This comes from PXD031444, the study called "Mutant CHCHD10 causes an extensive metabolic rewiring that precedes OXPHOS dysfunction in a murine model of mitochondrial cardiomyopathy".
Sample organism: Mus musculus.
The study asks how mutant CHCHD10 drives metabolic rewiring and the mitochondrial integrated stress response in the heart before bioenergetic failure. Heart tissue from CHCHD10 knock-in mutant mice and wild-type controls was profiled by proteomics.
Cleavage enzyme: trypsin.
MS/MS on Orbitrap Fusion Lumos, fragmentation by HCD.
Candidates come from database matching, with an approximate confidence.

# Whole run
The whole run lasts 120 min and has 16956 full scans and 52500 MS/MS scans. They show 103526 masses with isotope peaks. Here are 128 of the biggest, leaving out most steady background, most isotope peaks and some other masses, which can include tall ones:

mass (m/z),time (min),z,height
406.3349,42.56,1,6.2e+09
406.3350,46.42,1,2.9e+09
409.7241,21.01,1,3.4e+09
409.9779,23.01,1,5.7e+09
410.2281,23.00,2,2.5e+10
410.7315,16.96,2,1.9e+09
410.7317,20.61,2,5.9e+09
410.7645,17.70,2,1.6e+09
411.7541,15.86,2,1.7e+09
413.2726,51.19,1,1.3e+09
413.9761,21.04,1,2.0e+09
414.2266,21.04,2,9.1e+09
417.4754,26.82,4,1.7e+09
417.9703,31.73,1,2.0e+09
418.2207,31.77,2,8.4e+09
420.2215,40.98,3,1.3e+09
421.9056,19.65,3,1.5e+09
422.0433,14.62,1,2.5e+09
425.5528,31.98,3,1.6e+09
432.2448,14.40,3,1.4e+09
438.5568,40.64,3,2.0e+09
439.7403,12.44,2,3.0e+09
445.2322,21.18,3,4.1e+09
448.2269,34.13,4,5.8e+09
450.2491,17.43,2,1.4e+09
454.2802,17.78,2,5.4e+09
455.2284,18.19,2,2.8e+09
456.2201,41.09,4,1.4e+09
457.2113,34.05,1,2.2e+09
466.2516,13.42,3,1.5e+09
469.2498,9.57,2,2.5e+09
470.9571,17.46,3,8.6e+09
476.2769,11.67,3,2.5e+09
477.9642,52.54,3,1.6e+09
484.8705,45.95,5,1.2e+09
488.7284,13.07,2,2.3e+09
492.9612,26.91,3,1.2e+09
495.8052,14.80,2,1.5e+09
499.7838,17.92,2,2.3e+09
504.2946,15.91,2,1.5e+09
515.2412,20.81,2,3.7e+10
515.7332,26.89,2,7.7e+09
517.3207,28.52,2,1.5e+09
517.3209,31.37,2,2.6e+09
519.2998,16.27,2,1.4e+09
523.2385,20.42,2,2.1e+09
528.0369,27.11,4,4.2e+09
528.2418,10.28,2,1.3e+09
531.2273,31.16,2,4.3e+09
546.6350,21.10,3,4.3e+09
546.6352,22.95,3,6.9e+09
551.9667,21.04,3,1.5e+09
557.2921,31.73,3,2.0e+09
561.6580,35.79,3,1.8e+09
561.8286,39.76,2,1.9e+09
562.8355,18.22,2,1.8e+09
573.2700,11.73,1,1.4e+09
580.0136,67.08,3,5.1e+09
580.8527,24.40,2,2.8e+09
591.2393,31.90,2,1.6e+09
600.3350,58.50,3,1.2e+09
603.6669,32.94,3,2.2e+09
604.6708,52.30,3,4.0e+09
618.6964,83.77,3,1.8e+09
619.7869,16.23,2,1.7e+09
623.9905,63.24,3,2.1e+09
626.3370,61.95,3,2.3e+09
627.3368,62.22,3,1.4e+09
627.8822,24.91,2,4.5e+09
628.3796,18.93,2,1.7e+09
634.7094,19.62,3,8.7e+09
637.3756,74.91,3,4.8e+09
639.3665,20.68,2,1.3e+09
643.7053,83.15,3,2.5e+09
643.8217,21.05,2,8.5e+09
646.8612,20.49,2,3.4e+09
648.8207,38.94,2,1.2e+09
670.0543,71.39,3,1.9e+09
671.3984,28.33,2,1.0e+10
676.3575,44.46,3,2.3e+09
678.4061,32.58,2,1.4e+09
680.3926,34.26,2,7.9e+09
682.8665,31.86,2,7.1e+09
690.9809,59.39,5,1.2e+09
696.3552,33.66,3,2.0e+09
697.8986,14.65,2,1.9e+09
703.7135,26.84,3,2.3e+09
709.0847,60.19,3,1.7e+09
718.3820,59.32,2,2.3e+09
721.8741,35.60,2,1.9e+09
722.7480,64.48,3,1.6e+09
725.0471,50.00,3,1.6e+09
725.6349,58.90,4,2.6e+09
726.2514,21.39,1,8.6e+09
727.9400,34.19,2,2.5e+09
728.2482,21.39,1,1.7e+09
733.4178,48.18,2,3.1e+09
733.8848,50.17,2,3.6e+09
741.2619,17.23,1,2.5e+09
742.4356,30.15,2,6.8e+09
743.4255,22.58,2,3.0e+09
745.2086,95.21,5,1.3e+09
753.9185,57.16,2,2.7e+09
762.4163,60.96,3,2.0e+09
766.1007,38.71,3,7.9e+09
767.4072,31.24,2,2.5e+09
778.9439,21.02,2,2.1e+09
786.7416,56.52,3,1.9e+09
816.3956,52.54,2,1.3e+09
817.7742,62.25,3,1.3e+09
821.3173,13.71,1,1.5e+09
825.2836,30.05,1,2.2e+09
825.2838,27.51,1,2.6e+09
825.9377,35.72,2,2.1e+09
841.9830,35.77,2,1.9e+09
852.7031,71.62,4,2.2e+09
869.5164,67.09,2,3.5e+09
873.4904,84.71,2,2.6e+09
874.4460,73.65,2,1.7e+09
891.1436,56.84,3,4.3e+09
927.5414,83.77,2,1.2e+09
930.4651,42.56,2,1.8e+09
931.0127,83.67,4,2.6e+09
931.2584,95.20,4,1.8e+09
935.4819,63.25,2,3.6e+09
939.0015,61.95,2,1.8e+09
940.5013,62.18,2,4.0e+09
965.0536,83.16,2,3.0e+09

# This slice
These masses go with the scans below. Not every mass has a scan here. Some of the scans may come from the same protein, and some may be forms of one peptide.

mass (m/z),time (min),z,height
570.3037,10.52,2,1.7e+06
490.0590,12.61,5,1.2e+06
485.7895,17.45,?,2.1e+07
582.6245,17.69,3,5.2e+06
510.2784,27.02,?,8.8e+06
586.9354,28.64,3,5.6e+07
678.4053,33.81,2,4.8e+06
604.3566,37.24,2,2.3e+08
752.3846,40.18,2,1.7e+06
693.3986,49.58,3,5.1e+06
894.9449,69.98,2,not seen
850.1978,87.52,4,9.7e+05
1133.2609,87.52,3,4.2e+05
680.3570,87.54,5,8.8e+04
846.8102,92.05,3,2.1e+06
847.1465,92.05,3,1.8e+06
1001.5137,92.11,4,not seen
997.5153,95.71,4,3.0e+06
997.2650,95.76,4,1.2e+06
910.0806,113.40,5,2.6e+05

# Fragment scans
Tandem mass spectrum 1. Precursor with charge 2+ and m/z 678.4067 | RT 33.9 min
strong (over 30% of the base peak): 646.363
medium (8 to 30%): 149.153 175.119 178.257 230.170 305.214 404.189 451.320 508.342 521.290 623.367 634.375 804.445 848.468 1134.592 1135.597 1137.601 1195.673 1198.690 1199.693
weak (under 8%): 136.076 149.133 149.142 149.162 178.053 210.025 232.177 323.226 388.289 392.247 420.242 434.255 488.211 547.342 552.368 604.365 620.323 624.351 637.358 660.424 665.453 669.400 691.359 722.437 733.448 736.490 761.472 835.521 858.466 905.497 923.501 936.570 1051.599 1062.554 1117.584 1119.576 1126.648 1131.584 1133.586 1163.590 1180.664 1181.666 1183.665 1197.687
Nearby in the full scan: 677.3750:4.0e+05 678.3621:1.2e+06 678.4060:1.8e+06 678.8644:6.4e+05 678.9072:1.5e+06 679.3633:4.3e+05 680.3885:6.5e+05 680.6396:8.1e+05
Peptide: (+304.21)-SEIVDGK(+304.21)
Probability correct: 98%
Interpreted peaks: 305.214 whole tag; 392.247 b1; 451.320 y1; 508.342 y2; 521.290 b2; 623.367 y3; 634.375 b3; 669.400 precursor-18(2+); 722.437 y4; 733.448 b4; 835.521 y5; 848.468 b5; 905.497 b6

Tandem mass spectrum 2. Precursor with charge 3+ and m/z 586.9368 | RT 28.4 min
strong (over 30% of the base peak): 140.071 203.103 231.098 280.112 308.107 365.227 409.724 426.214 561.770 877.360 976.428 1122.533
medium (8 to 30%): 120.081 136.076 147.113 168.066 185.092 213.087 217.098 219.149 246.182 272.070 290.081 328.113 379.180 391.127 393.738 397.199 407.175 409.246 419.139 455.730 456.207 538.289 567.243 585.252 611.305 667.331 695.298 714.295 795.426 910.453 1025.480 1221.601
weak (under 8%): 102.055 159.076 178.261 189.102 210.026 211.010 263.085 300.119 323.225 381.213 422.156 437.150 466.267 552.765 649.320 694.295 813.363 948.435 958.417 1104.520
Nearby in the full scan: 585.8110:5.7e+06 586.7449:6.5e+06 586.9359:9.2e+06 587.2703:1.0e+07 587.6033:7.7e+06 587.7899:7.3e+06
Peptide: unknown

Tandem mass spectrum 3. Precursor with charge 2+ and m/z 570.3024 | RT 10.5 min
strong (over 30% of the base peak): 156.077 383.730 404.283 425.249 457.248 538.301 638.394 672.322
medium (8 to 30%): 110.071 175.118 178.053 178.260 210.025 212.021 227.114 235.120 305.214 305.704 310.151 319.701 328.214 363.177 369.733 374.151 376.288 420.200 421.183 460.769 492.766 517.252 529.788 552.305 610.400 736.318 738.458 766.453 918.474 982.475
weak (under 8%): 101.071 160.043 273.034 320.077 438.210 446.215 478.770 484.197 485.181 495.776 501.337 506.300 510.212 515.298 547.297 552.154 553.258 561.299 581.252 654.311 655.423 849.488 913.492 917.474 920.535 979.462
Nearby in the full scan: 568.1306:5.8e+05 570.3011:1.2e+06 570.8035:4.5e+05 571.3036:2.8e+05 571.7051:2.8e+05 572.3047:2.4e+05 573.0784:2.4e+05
Peptide: (+304.21)-VPHQM(+15.99)AH
Probability correct: 99%
Interpreted peaks: 101.071 imm Q; 110.071 imm H; 156.077 y1; 227.114 y2; 235.120 int(PH); 305.214 whole tag; 310.151 y3-64; 363.177 int(PHQ); 374.151 y3; 376.288 a1; 383.730 b4(2+); 404.283 b1; 438.210 y4-64; 457.248 b5(2+); 484.197 y4-18; 485.181 y4-17; 492.766 b6(2+); 501.337 b2; 510.212 int(PHQM(+15.99)); 538.301 precursor-64(2+); 561.299 precursor-18(2+); 581.252 int(PHQM(+15.99)A); 610.400 a3; 638.394 b3; 672.322 y6-64; 736.318 y6; 738.458 a4; 766.453 b4; 849.488 b5-64; 913.492 b5

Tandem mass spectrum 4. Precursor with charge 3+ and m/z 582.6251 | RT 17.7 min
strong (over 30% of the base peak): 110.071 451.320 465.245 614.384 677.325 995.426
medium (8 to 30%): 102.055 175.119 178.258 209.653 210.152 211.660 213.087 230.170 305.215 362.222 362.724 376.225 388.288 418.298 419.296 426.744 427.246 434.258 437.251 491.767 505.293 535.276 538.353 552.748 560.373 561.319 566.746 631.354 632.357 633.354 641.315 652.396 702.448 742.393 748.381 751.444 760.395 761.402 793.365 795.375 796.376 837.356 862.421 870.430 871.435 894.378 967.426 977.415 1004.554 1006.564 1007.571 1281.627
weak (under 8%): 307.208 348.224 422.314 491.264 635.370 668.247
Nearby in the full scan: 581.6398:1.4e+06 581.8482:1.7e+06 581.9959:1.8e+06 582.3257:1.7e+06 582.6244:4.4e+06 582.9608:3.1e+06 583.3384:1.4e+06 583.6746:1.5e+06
Peptide: (+304.21)-C(+57.02)PN(+0.98)C(+57.02)GTHYK(+304.21)
Probability correct: 99%
Interpreted peaks: 110.071 imm H; 213.087 int(PN(+0.98)); 305.215 whole tag; 376.225 y3(2+); 426.744 y4(2+); 427.246 y4(2+)+i; 437.251 a1; 451.320 y1; 465.245 b1; 535.276 y6(2+); 566.746 b7(2+); 614.384 y2; 641.315 y8(2+); 668.247 int(PN(+0.98)C(+57.02)GTH); 677.325 b3; 751.444 y3; 837.356 b4; 894.378 b5; 967.426 a6; 977.415 b6-18; 995.426 b6; 1281.627 y8

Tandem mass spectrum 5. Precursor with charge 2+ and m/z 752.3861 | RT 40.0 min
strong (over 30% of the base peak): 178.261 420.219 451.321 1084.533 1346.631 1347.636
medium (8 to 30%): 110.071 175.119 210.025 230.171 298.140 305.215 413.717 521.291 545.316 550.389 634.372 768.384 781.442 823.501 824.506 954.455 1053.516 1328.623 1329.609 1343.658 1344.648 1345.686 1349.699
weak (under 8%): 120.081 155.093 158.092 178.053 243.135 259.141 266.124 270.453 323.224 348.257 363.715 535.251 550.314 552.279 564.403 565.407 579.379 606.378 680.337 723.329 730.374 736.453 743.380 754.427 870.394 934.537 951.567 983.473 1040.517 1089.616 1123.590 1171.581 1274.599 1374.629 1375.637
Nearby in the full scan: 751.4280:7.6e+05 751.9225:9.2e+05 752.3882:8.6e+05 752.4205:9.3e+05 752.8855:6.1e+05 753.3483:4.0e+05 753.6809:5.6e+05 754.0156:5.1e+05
Peptide: (+304.21)-DTLFTSDSGTR
Probability correct: 99%
Interpreted peaks: 120.081 imm F; 158.092 y1-17; 175.119 y1; 259.141 y2-17; 305.215 whole tag; 420.219 y4; 521.291 b2; 535.251 y5; 606.378 a3; 634.372 b3; 723.329 y7; 743.380 precursor-18(2+); 781.442 b4; 870.394 y8; 983.473 y9; 1084.533 b7; 1171.581 b8

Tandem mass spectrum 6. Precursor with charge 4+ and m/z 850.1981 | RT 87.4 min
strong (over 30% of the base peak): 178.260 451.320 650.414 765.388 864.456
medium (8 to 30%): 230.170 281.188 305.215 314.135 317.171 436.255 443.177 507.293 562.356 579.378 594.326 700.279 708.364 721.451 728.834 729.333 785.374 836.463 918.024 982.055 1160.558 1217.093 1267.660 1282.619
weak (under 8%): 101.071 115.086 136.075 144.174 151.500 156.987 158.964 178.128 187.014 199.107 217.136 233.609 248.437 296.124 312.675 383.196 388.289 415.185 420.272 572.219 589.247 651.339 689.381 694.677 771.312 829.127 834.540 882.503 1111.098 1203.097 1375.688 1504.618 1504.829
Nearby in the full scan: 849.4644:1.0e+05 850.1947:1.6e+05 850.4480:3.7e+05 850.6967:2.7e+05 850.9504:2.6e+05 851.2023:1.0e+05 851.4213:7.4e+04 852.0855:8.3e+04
Peptide: (+304.21)-MASGGGVPTDEEQATGLEREIMIAAQK(+304.21)
Probability correct: 99%
Interpreted peaks: 101.071 imm Q; 199.107 int(PT); 296.124 int(PTD-18); 305.215 whole tag; 314.135 int(PTD); 436.255 b1; 443.177 int(PTDE); 451.320 y1; 507.293 b2; 562.356 y2-17; 572.219 int(PTDEE); 579.378 y2; 594.326 b3; 650.414 y3; 651.339 b4; 700.279 int(PTDEEQ); 708.364 b5; 721.451 y4; 765.388 b6; 834.540 y5; 836.463 a7; 864.456 b7; 882.503 y13(2+); 918.024 y14(2+); 982.055 y15(2+); 1111.098 y17(2+); 1160.558 b20(2+); 1217.093 b21(2+); 1267.660 y20(2+); 1282.619 b22(2+)

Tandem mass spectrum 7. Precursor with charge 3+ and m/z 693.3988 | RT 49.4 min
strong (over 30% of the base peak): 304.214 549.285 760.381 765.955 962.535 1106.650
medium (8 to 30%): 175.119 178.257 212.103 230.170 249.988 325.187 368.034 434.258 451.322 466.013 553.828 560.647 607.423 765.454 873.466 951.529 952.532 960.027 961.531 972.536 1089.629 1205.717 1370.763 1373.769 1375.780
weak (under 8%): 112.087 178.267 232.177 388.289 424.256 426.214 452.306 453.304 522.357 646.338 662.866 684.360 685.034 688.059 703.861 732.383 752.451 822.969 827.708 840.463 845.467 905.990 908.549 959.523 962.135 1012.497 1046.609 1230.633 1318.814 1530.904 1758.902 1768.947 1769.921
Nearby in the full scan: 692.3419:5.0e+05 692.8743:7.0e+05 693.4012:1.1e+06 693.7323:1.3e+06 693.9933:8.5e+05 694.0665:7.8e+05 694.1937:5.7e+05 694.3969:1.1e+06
Peptide: (+304.21)-EDPNLVPSISN(+0.98)K(+304.21)R
Probability correct: 99%
Interpreted peaks: 112.087 imm R-17; 175.119 y1; 212.103 int(PN); 304.214 y2(2+); 325.187 int(PNL); 424.256 int(PNLV); 434.258 b1; 549.285 b2; 553.828 y7(2+); 607.423 y2; 646.338 b3; 732.383 a4; 760.381 b4; 765.454 y11(2+); 765.955 y11(2+)+i; 822.969 y12(2+); 845.467 a5; 873.466 b5; 952.532 b12(2+); 972.536 b6; 1089.629 y7-17; 1106.650 y7; 1205.717 y8; 1318.814 y9

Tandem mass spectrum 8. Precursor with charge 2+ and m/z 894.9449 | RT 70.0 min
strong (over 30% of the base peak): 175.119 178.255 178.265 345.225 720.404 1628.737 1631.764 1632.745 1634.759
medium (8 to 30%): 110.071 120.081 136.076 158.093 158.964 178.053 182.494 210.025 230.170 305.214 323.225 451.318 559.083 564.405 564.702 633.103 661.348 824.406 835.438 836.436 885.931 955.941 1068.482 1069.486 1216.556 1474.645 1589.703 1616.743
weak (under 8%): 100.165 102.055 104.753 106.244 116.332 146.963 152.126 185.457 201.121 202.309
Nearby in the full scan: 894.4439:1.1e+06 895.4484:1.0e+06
Peptide: (+304.21)-DQGGYEDFVEGLR
Probability correct: 90%
Interpreted peaks: 102.055 imm E; 120.081 imm F; 136.076 imm Y; 158.093 y1-17; 175.119 y1; 305.214 whole tag; 345.225 y3; 720.404 y6; 835.438 y7; 885.931 precursor-18(2+); 1069.486 b7; 1216.556 b8

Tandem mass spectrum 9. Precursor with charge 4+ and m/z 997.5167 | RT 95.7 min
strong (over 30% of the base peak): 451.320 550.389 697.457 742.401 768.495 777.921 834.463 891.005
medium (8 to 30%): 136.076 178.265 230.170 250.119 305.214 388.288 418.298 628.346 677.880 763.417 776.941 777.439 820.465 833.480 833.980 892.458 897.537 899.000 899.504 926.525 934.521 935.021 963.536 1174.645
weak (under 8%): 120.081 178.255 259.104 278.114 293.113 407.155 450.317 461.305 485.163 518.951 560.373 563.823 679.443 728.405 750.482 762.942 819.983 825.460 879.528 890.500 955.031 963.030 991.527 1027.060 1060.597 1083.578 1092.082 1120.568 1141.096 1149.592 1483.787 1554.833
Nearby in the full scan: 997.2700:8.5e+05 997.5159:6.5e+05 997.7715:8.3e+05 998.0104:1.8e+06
Peptide: (+304.21)-MK(+304.21)EEEVEALLAGQEDSNGC(+57.02)INYEAFVK(+304.21) selected as M+1
Probability correct: 85%
Could also be: (+304.21)-MK(+304.21)EEEVEALLAGQEDSN(+0.98)GC(+57.02)INYEAFVK(+304.21), 10%
Deamidation and a 13C precursor both add about 1 Da.
Interpreted peaks (first sequence): 120.081 imm F; 136.076 imm Y; 250.119 int(NY-28); 259.104 int(SNG); 278.114 int(NY); 293.113 int(YE); 305.214 whole tag; 407.155 int(NYE); 451.320 y1; 550.389 y2; 563.823 b4(2+); 628.346 b5(2+); 677.880 b6(2+); 679.443 y3-18; 697.457 y3; 742.401 b7(2+); 750.482 y4-18; 768.495 y4; 777.921 b8(2+); 825.460 b9-18(2+); 834.463 b9(2+); 879.528 y5-18; 891.005 b10(2+); 897.537 y5; 926.525 b11(2+); 955.031 b12(2+); 1060.597 y6; 1083.578 b14(2+); 1141.096 b15(2+); 1174.645 y7; 1483.787 b7; 1554.833 b8

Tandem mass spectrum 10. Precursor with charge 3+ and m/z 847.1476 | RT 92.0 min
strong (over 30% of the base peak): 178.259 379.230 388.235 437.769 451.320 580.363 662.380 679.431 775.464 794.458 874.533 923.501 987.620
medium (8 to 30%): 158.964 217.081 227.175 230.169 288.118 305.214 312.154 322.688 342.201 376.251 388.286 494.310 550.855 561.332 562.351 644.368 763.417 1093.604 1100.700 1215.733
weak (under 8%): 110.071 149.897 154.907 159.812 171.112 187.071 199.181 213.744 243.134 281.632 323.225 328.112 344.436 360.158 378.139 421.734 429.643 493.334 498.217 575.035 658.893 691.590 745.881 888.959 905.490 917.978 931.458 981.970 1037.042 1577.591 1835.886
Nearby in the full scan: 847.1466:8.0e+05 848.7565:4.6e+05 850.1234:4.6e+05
Peptide: (+304.21)-AGQTLVLLDTEGLEDVEK(+304.21) selected as M+1
Probability correct: 99%
Interpreted peaks: 171.112 int(GL); 187.071 int(EG); 199.181 int(LL-28); 217.081 int(DT); 227.175 int(LL); 243.134 int(LE); 288.118 int(TEG); 305.214 whole tag; 342.201 int(LLD); 376.251 b1; 451.320 y1; 561.332 b3; 562.351 y2-18; 580.363 y2; 644.368 b4-18; 662.380 b4; 679.431 y3; 775.464 b5; 794.458 y4; 874.533 b6; 905.490 y5-18; 923.501 y5; 987.620 b7; 1093.604 y7; 1100.700 b8; 1215.733 b9

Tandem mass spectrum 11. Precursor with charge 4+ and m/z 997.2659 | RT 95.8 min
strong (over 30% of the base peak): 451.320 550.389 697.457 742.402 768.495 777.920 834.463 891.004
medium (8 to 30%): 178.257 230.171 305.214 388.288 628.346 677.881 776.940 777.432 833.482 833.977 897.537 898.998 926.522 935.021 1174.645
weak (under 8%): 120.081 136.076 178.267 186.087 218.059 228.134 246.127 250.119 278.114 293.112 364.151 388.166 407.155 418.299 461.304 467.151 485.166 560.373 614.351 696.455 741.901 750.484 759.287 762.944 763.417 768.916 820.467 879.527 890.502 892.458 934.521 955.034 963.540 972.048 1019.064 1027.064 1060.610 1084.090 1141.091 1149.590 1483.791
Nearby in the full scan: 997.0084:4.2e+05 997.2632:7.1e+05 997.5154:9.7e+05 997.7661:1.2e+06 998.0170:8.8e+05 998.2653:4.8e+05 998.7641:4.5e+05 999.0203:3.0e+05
Peptide: (+304.21)-MK(+304.21)EEEVEALLAGQEDSNGC(+57.02)INYEAFVK(+304.21)
Probability correct: 99%
Interpreted peaks: 120.081 imm F; 136.076 imm Y; 186.087 int(GQ); 218.059 int(GC(+57.02)); 228.134 int(IN); 250.119 int(NY-28); 278.114 int(NY); 293.112 int(YE); 305.214 whole tag; 364.151 int(YEA); 388.166 int(C(+57.02)IN); 407.155 int(NYE); 451.320 y1; 550.389 y2; 628.346 b5(2+); 677.881 b6(2+); 697.457 y3; 742.402 b7(2+); 750.484 y4-18; 768.495 y4; 768.916 b8-18(2+); 777.920 b8(2+); 834.463 b9(2+); 879.527 y5-18; 891.004 b10(2+); 897.537 y5; 926.522 b11(2+); 955.034 b12(2+); 1019.064 b13(2+); 1060.610 y6; 1141.091 b15(2+); 1174.645 y7; 1483.791 b7

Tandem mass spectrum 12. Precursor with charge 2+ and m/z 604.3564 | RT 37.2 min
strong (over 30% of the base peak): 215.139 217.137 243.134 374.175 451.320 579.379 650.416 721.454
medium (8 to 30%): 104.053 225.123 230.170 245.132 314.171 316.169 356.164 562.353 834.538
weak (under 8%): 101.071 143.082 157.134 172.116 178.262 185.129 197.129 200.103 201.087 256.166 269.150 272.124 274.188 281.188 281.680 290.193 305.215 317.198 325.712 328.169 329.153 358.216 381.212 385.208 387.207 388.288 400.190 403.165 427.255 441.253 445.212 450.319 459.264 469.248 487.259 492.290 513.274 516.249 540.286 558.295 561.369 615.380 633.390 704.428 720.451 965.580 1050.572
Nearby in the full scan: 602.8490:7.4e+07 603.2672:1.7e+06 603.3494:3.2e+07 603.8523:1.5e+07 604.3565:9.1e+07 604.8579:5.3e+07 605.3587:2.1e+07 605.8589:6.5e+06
Relative to scan 6, the neutral mass is about 2190.07 Da lighter. Shared peaks include scan 6's y1, y2, y3, y4 and y5.
Peptide: EIMIAAQK(+304.21)
Probability correct: 99%
Interpreted peaks: 101.071 imm Q; 104.053 imm M; 143.082 int(AA); 157.134 int(IA-28); 185.129 int(IA); 200.103 int(AQ); 215.139 a2; 217.137 int(IM-28); 225.123 b2-18; 243.134 b2; 245.132 int(IM); 256.166 int(IAA); 305.215 whole tag; 316.169 int(MIA); 356.164 b3-18; 358.216 int(IMI); 374.175 b3; 387.207 int(MIAA); 451.320 y1; 459.264 a4; 469.248 b4-18; 487.259 b4; 540.286 b5-18; 558.295 b5; 561.369 y2-18; 562.353 y2-17; 579.379 y2; 633.390 y3-17; 650.416 y3; 704.428 y4-17; 721.454 y4; 834.538 y5; 965.580 y6

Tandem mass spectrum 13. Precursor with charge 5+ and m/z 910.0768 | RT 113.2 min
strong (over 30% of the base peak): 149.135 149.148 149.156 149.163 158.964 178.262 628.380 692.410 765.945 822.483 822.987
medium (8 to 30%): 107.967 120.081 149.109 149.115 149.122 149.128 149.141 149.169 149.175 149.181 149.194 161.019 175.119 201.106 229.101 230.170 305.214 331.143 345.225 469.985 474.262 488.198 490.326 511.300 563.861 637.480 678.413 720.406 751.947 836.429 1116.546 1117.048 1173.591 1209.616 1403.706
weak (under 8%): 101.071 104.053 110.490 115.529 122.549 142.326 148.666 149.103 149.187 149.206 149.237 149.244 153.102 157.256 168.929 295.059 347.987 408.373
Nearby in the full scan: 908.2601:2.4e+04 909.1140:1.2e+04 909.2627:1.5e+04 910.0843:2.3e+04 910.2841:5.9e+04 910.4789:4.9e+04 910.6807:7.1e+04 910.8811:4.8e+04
Against scan 8, this peptide measures about 2757.47 Da heavier. The peaks in common include scan 8's y1, y3 and y6.
Peptide: (+304.21)-K(+304.21)IEFEQFLPMMQAISNNK(+304.21)DQGGYEDFVEGLR
Probability correct: 90%
Interpreted peaks: 101.071 imm Q; 104.053 imm M; 120.081 imm F; 175.119 y1; 305.214 whole tag; 331.143 int(MQA); 345.225 y3; 474.262 y4; 488.198 int(PMMQ); 490.326 b3(2+); 563.861 b4(2+); 628.380 b5(2+); 692.410 b6(2+); 720.406 y6; 765.945 b7(2+); 822.483 b8(2+); 822.987 b8(2+)+i; 1116.546 y17(2+); 1117.048 y17(2+)+i

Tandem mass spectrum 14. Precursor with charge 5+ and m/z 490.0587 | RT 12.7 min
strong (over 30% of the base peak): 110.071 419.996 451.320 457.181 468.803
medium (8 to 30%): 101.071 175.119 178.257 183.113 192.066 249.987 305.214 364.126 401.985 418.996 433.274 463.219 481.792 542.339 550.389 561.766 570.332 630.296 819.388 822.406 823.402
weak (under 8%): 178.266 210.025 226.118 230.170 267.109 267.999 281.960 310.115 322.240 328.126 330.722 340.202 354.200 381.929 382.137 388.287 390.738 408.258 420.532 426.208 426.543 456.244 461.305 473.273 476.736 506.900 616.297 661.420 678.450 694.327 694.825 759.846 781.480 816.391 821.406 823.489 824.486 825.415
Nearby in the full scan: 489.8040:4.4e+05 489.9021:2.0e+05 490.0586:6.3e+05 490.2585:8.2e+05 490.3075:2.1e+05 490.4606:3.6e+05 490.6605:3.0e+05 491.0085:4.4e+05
Peptide: (+304.21)-QHHEDGNHQMLHQVK(+304.21)
Probability correct: 99%
Interpreted peaks: 101.071 imm Q; 110.071 imm H; 267.109 int(HE); 305.214 whole tag; 354.200 b3(2+); 364.126 int(HED-18); 382.137 int(HED); 408.258 y4(2+); 420.532 b8(3+); 433.274 b1; 451.320 y1; 463.219 b9(3+); 506.900 b10(3+); 542.339 a2; 550.389 y2; 561.766 b7(2+); 570.332 b2; 630.296 b8(2+); 661.420 y3-17; 678.450 y3; 694.327 b9(2+); 694.825 b9(2+)+i; 759.846 b10(2+); 816.391 b11(2+)

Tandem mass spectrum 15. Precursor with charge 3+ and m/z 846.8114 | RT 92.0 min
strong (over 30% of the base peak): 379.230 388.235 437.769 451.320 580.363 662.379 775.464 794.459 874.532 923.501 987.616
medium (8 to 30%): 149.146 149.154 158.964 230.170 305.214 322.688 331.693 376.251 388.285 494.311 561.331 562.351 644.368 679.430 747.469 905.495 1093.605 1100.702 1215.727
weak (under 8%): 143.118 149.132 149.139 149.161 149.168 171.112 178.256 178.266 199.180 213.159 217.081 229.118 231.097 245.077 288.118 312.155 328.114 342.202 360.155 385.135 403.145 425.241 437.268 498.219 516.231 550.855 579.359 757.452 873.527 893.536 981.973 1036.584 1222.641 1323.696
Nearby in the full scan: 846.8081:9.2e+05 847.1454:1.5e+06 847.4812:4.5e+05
Peptide: (+304.21)-AGQTLVLLDTEGLEDVEK(+304.21)
Probability correct: 99%
Interpreted peaks: 143.118 int(GL-28); 171.112 int(GL); 213.159 int(LV); 217.081 int(DT); 229.118 int(LD); 231.097 int(TE); 245.077 int(ED); 288.118 int(TEG); 305.214 whole tag; 342.202 int(LLD); 376.251 b1; 403.145 int(DTEG); 451.320 y1; 561.331 b3; 562.351 y2-18; 580.363 y2; 644.368 b4-18; 662.379 b4; 679.430 y3; 747.469 a5; 757.452 b5-18; 775.464 b5; 794.459 y4; 874.532 b6; 905.495 y5-18; 923.501 y5; 987.616 b7; 1036.584 y6; 1093.605 y7; 1100.702 b8; 1215.727 b9; 1222.641 y8; 1323.696 y9

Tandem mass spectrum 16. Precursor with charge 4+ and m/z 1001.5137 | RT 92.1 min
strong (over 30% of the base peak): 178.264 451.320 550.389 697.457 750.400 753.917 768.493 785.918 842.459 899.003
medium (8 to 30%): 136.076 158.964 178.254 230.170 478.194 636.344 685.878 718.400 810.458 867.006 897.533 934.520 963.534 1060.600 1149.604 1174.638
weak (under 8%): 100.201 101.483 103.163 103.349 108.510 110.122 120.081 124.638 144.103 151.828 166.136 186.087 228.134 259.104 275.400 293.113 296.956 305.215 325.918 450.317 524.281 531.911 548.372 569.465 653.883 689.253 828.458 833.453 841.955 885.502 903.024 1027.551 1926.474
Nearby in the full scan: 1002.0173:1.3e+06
Peptide: (+304.21)-M(+15.99)K(+304.21)EEEVEALLAGQEDSNGC(+57.02)INYEAFVK(+304.21) selected as M+1
Probability correct: 50%
Could also be: (+304.21)-M(+15.99)K(+304.21)EEEVEALLAGQEDSN(+0.98)GC(+57.02)INYEAFVK(+304.21), 30%; (+304.21)-M(+15.99)K(+304.21)EEEVEALLAGQ(+0.98)EDSNGC(+57.02)INYEAFVK(+304.21), 15%
Deamidation and a 13C precursor both add about 1 Da.
Interpreted peaks (first sequence): 120.081 imm F; 136.076 imm Y; 186.087 int(GQ); 228.134 int(IN); 259.104 int(SNG); 293.113 int(YE); 305.215 whole tag; 451.320 y1; 478.194 int(NYEA); 550.389 y2; 636.344 b5(2+); 685.878 b6(2+); 697.457 y3; 750.400 b7(2+); 768.493 y4; 785.918 b8(2+); 833.453 b9-18(2+); 842.459 b9(2+); 897.533 y5; 899.003 b10(2+); 934.520 b11(2+); 1060.600 y6; 1174.638 y7

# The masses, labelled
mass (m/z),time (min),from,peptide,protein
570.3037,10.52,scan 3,(+304.21)-VPHQM(+15.99)AH,Cox5b
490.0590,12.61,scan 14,(+304.21)-QHHEDGNHQMLHQVK(+304.21),Manba
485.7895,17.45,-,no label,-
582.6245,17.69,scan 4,(+304.21)-C(+57.02)PN(+0.98)C(+57.02)GTHYK(+304.21),Cox5b
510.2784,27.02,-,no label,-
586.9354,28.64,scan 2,no label,-
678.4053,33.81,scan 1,(+304.21)-SEIVDGK(+304.21),Manba
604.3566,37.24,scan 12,EIMIAAQK(+304.21),Cox5b
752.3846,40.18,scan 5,(+304.21)-DTLFTSDSGTR,Col14a1
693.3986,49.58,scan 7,(+304.21)-EDPNLVPSISN(+0.98)K(+304.21)R,Cox5b
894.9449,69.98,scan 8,(+304.21)-DQGGYEDFVEGLR,Myl1
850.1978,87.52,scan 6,(+304.21)-MASGGGVPTDEEQATGLEREIMIAAQK(+304.21),Cox5b
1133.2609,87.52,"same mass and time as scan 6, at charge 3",(+304.21)-MASGGGVPTDEEQATGLEREIMIAAQK(+304.21),Cox5b
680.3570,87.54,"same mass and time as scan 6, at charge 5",(+304.21)-MASGGGVPTDEEQATGLEREIMIAAQK(+304.21),Cox5b
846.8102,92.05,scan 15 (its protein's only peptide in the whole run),(+304.21)-AGQTLVLLDTEGLEDVEK(+304.21),Gbp1 (or a close relative) (rests on one peptide)
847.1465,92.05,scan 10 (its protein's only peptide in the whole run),(+304.21)-AGQTLVLLDTEGLEDVEK(+304.21) selected as M+1,Gbp1 (or a close relative) (rests on one peptide)
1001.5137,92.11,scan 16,(+304.21)-M(+15.99)K(+304.21)EEEVEALLAGQEDSNGC(+57.02)INYEAFVK(+304.21) selected as M+1 (uncertain),Myl1
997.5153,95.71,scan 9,(+304.21)-MK(+304.21)EEEVEALLAGQEDSNGC(+57.02)INYEAFVK(+304.21) selected as M+1,Myl1
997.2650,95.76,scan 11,(+304.21)-MK(+304.21)EEEVEALLAGQEDSNGC(+57.02)INYEAFVK(+304.21),Myl1
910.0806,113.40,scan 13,(+304.21)-K(+304.21)IEFEQFLPMMQAISNNK(+304.21)DQGGYEDFVEGLR,Myl1

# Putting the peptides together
- Scans 1 and 14: 2 peptides of Beta-mannosidase (Manba, Q8K2I4). These scans cover residues 586-600 and 642-648 of its 879 residues.
- Scans 3, 4, 6, 7 and 12: 5 peptides of Cytochrome c oxidase subunit 5B, mitochondrial (Cox5b, P19536). These scans cover residues 30-56, 74-86, 112-120 and 122-128 of its 128 residues.
- Scans 8, 9, 11, 13 and 16: 3 peptides of Myosin light chain 1/3, skeletal muscle isoform (Myl1, P05977). These scans cover residues 101-131 and 157-183 of its 188 residues.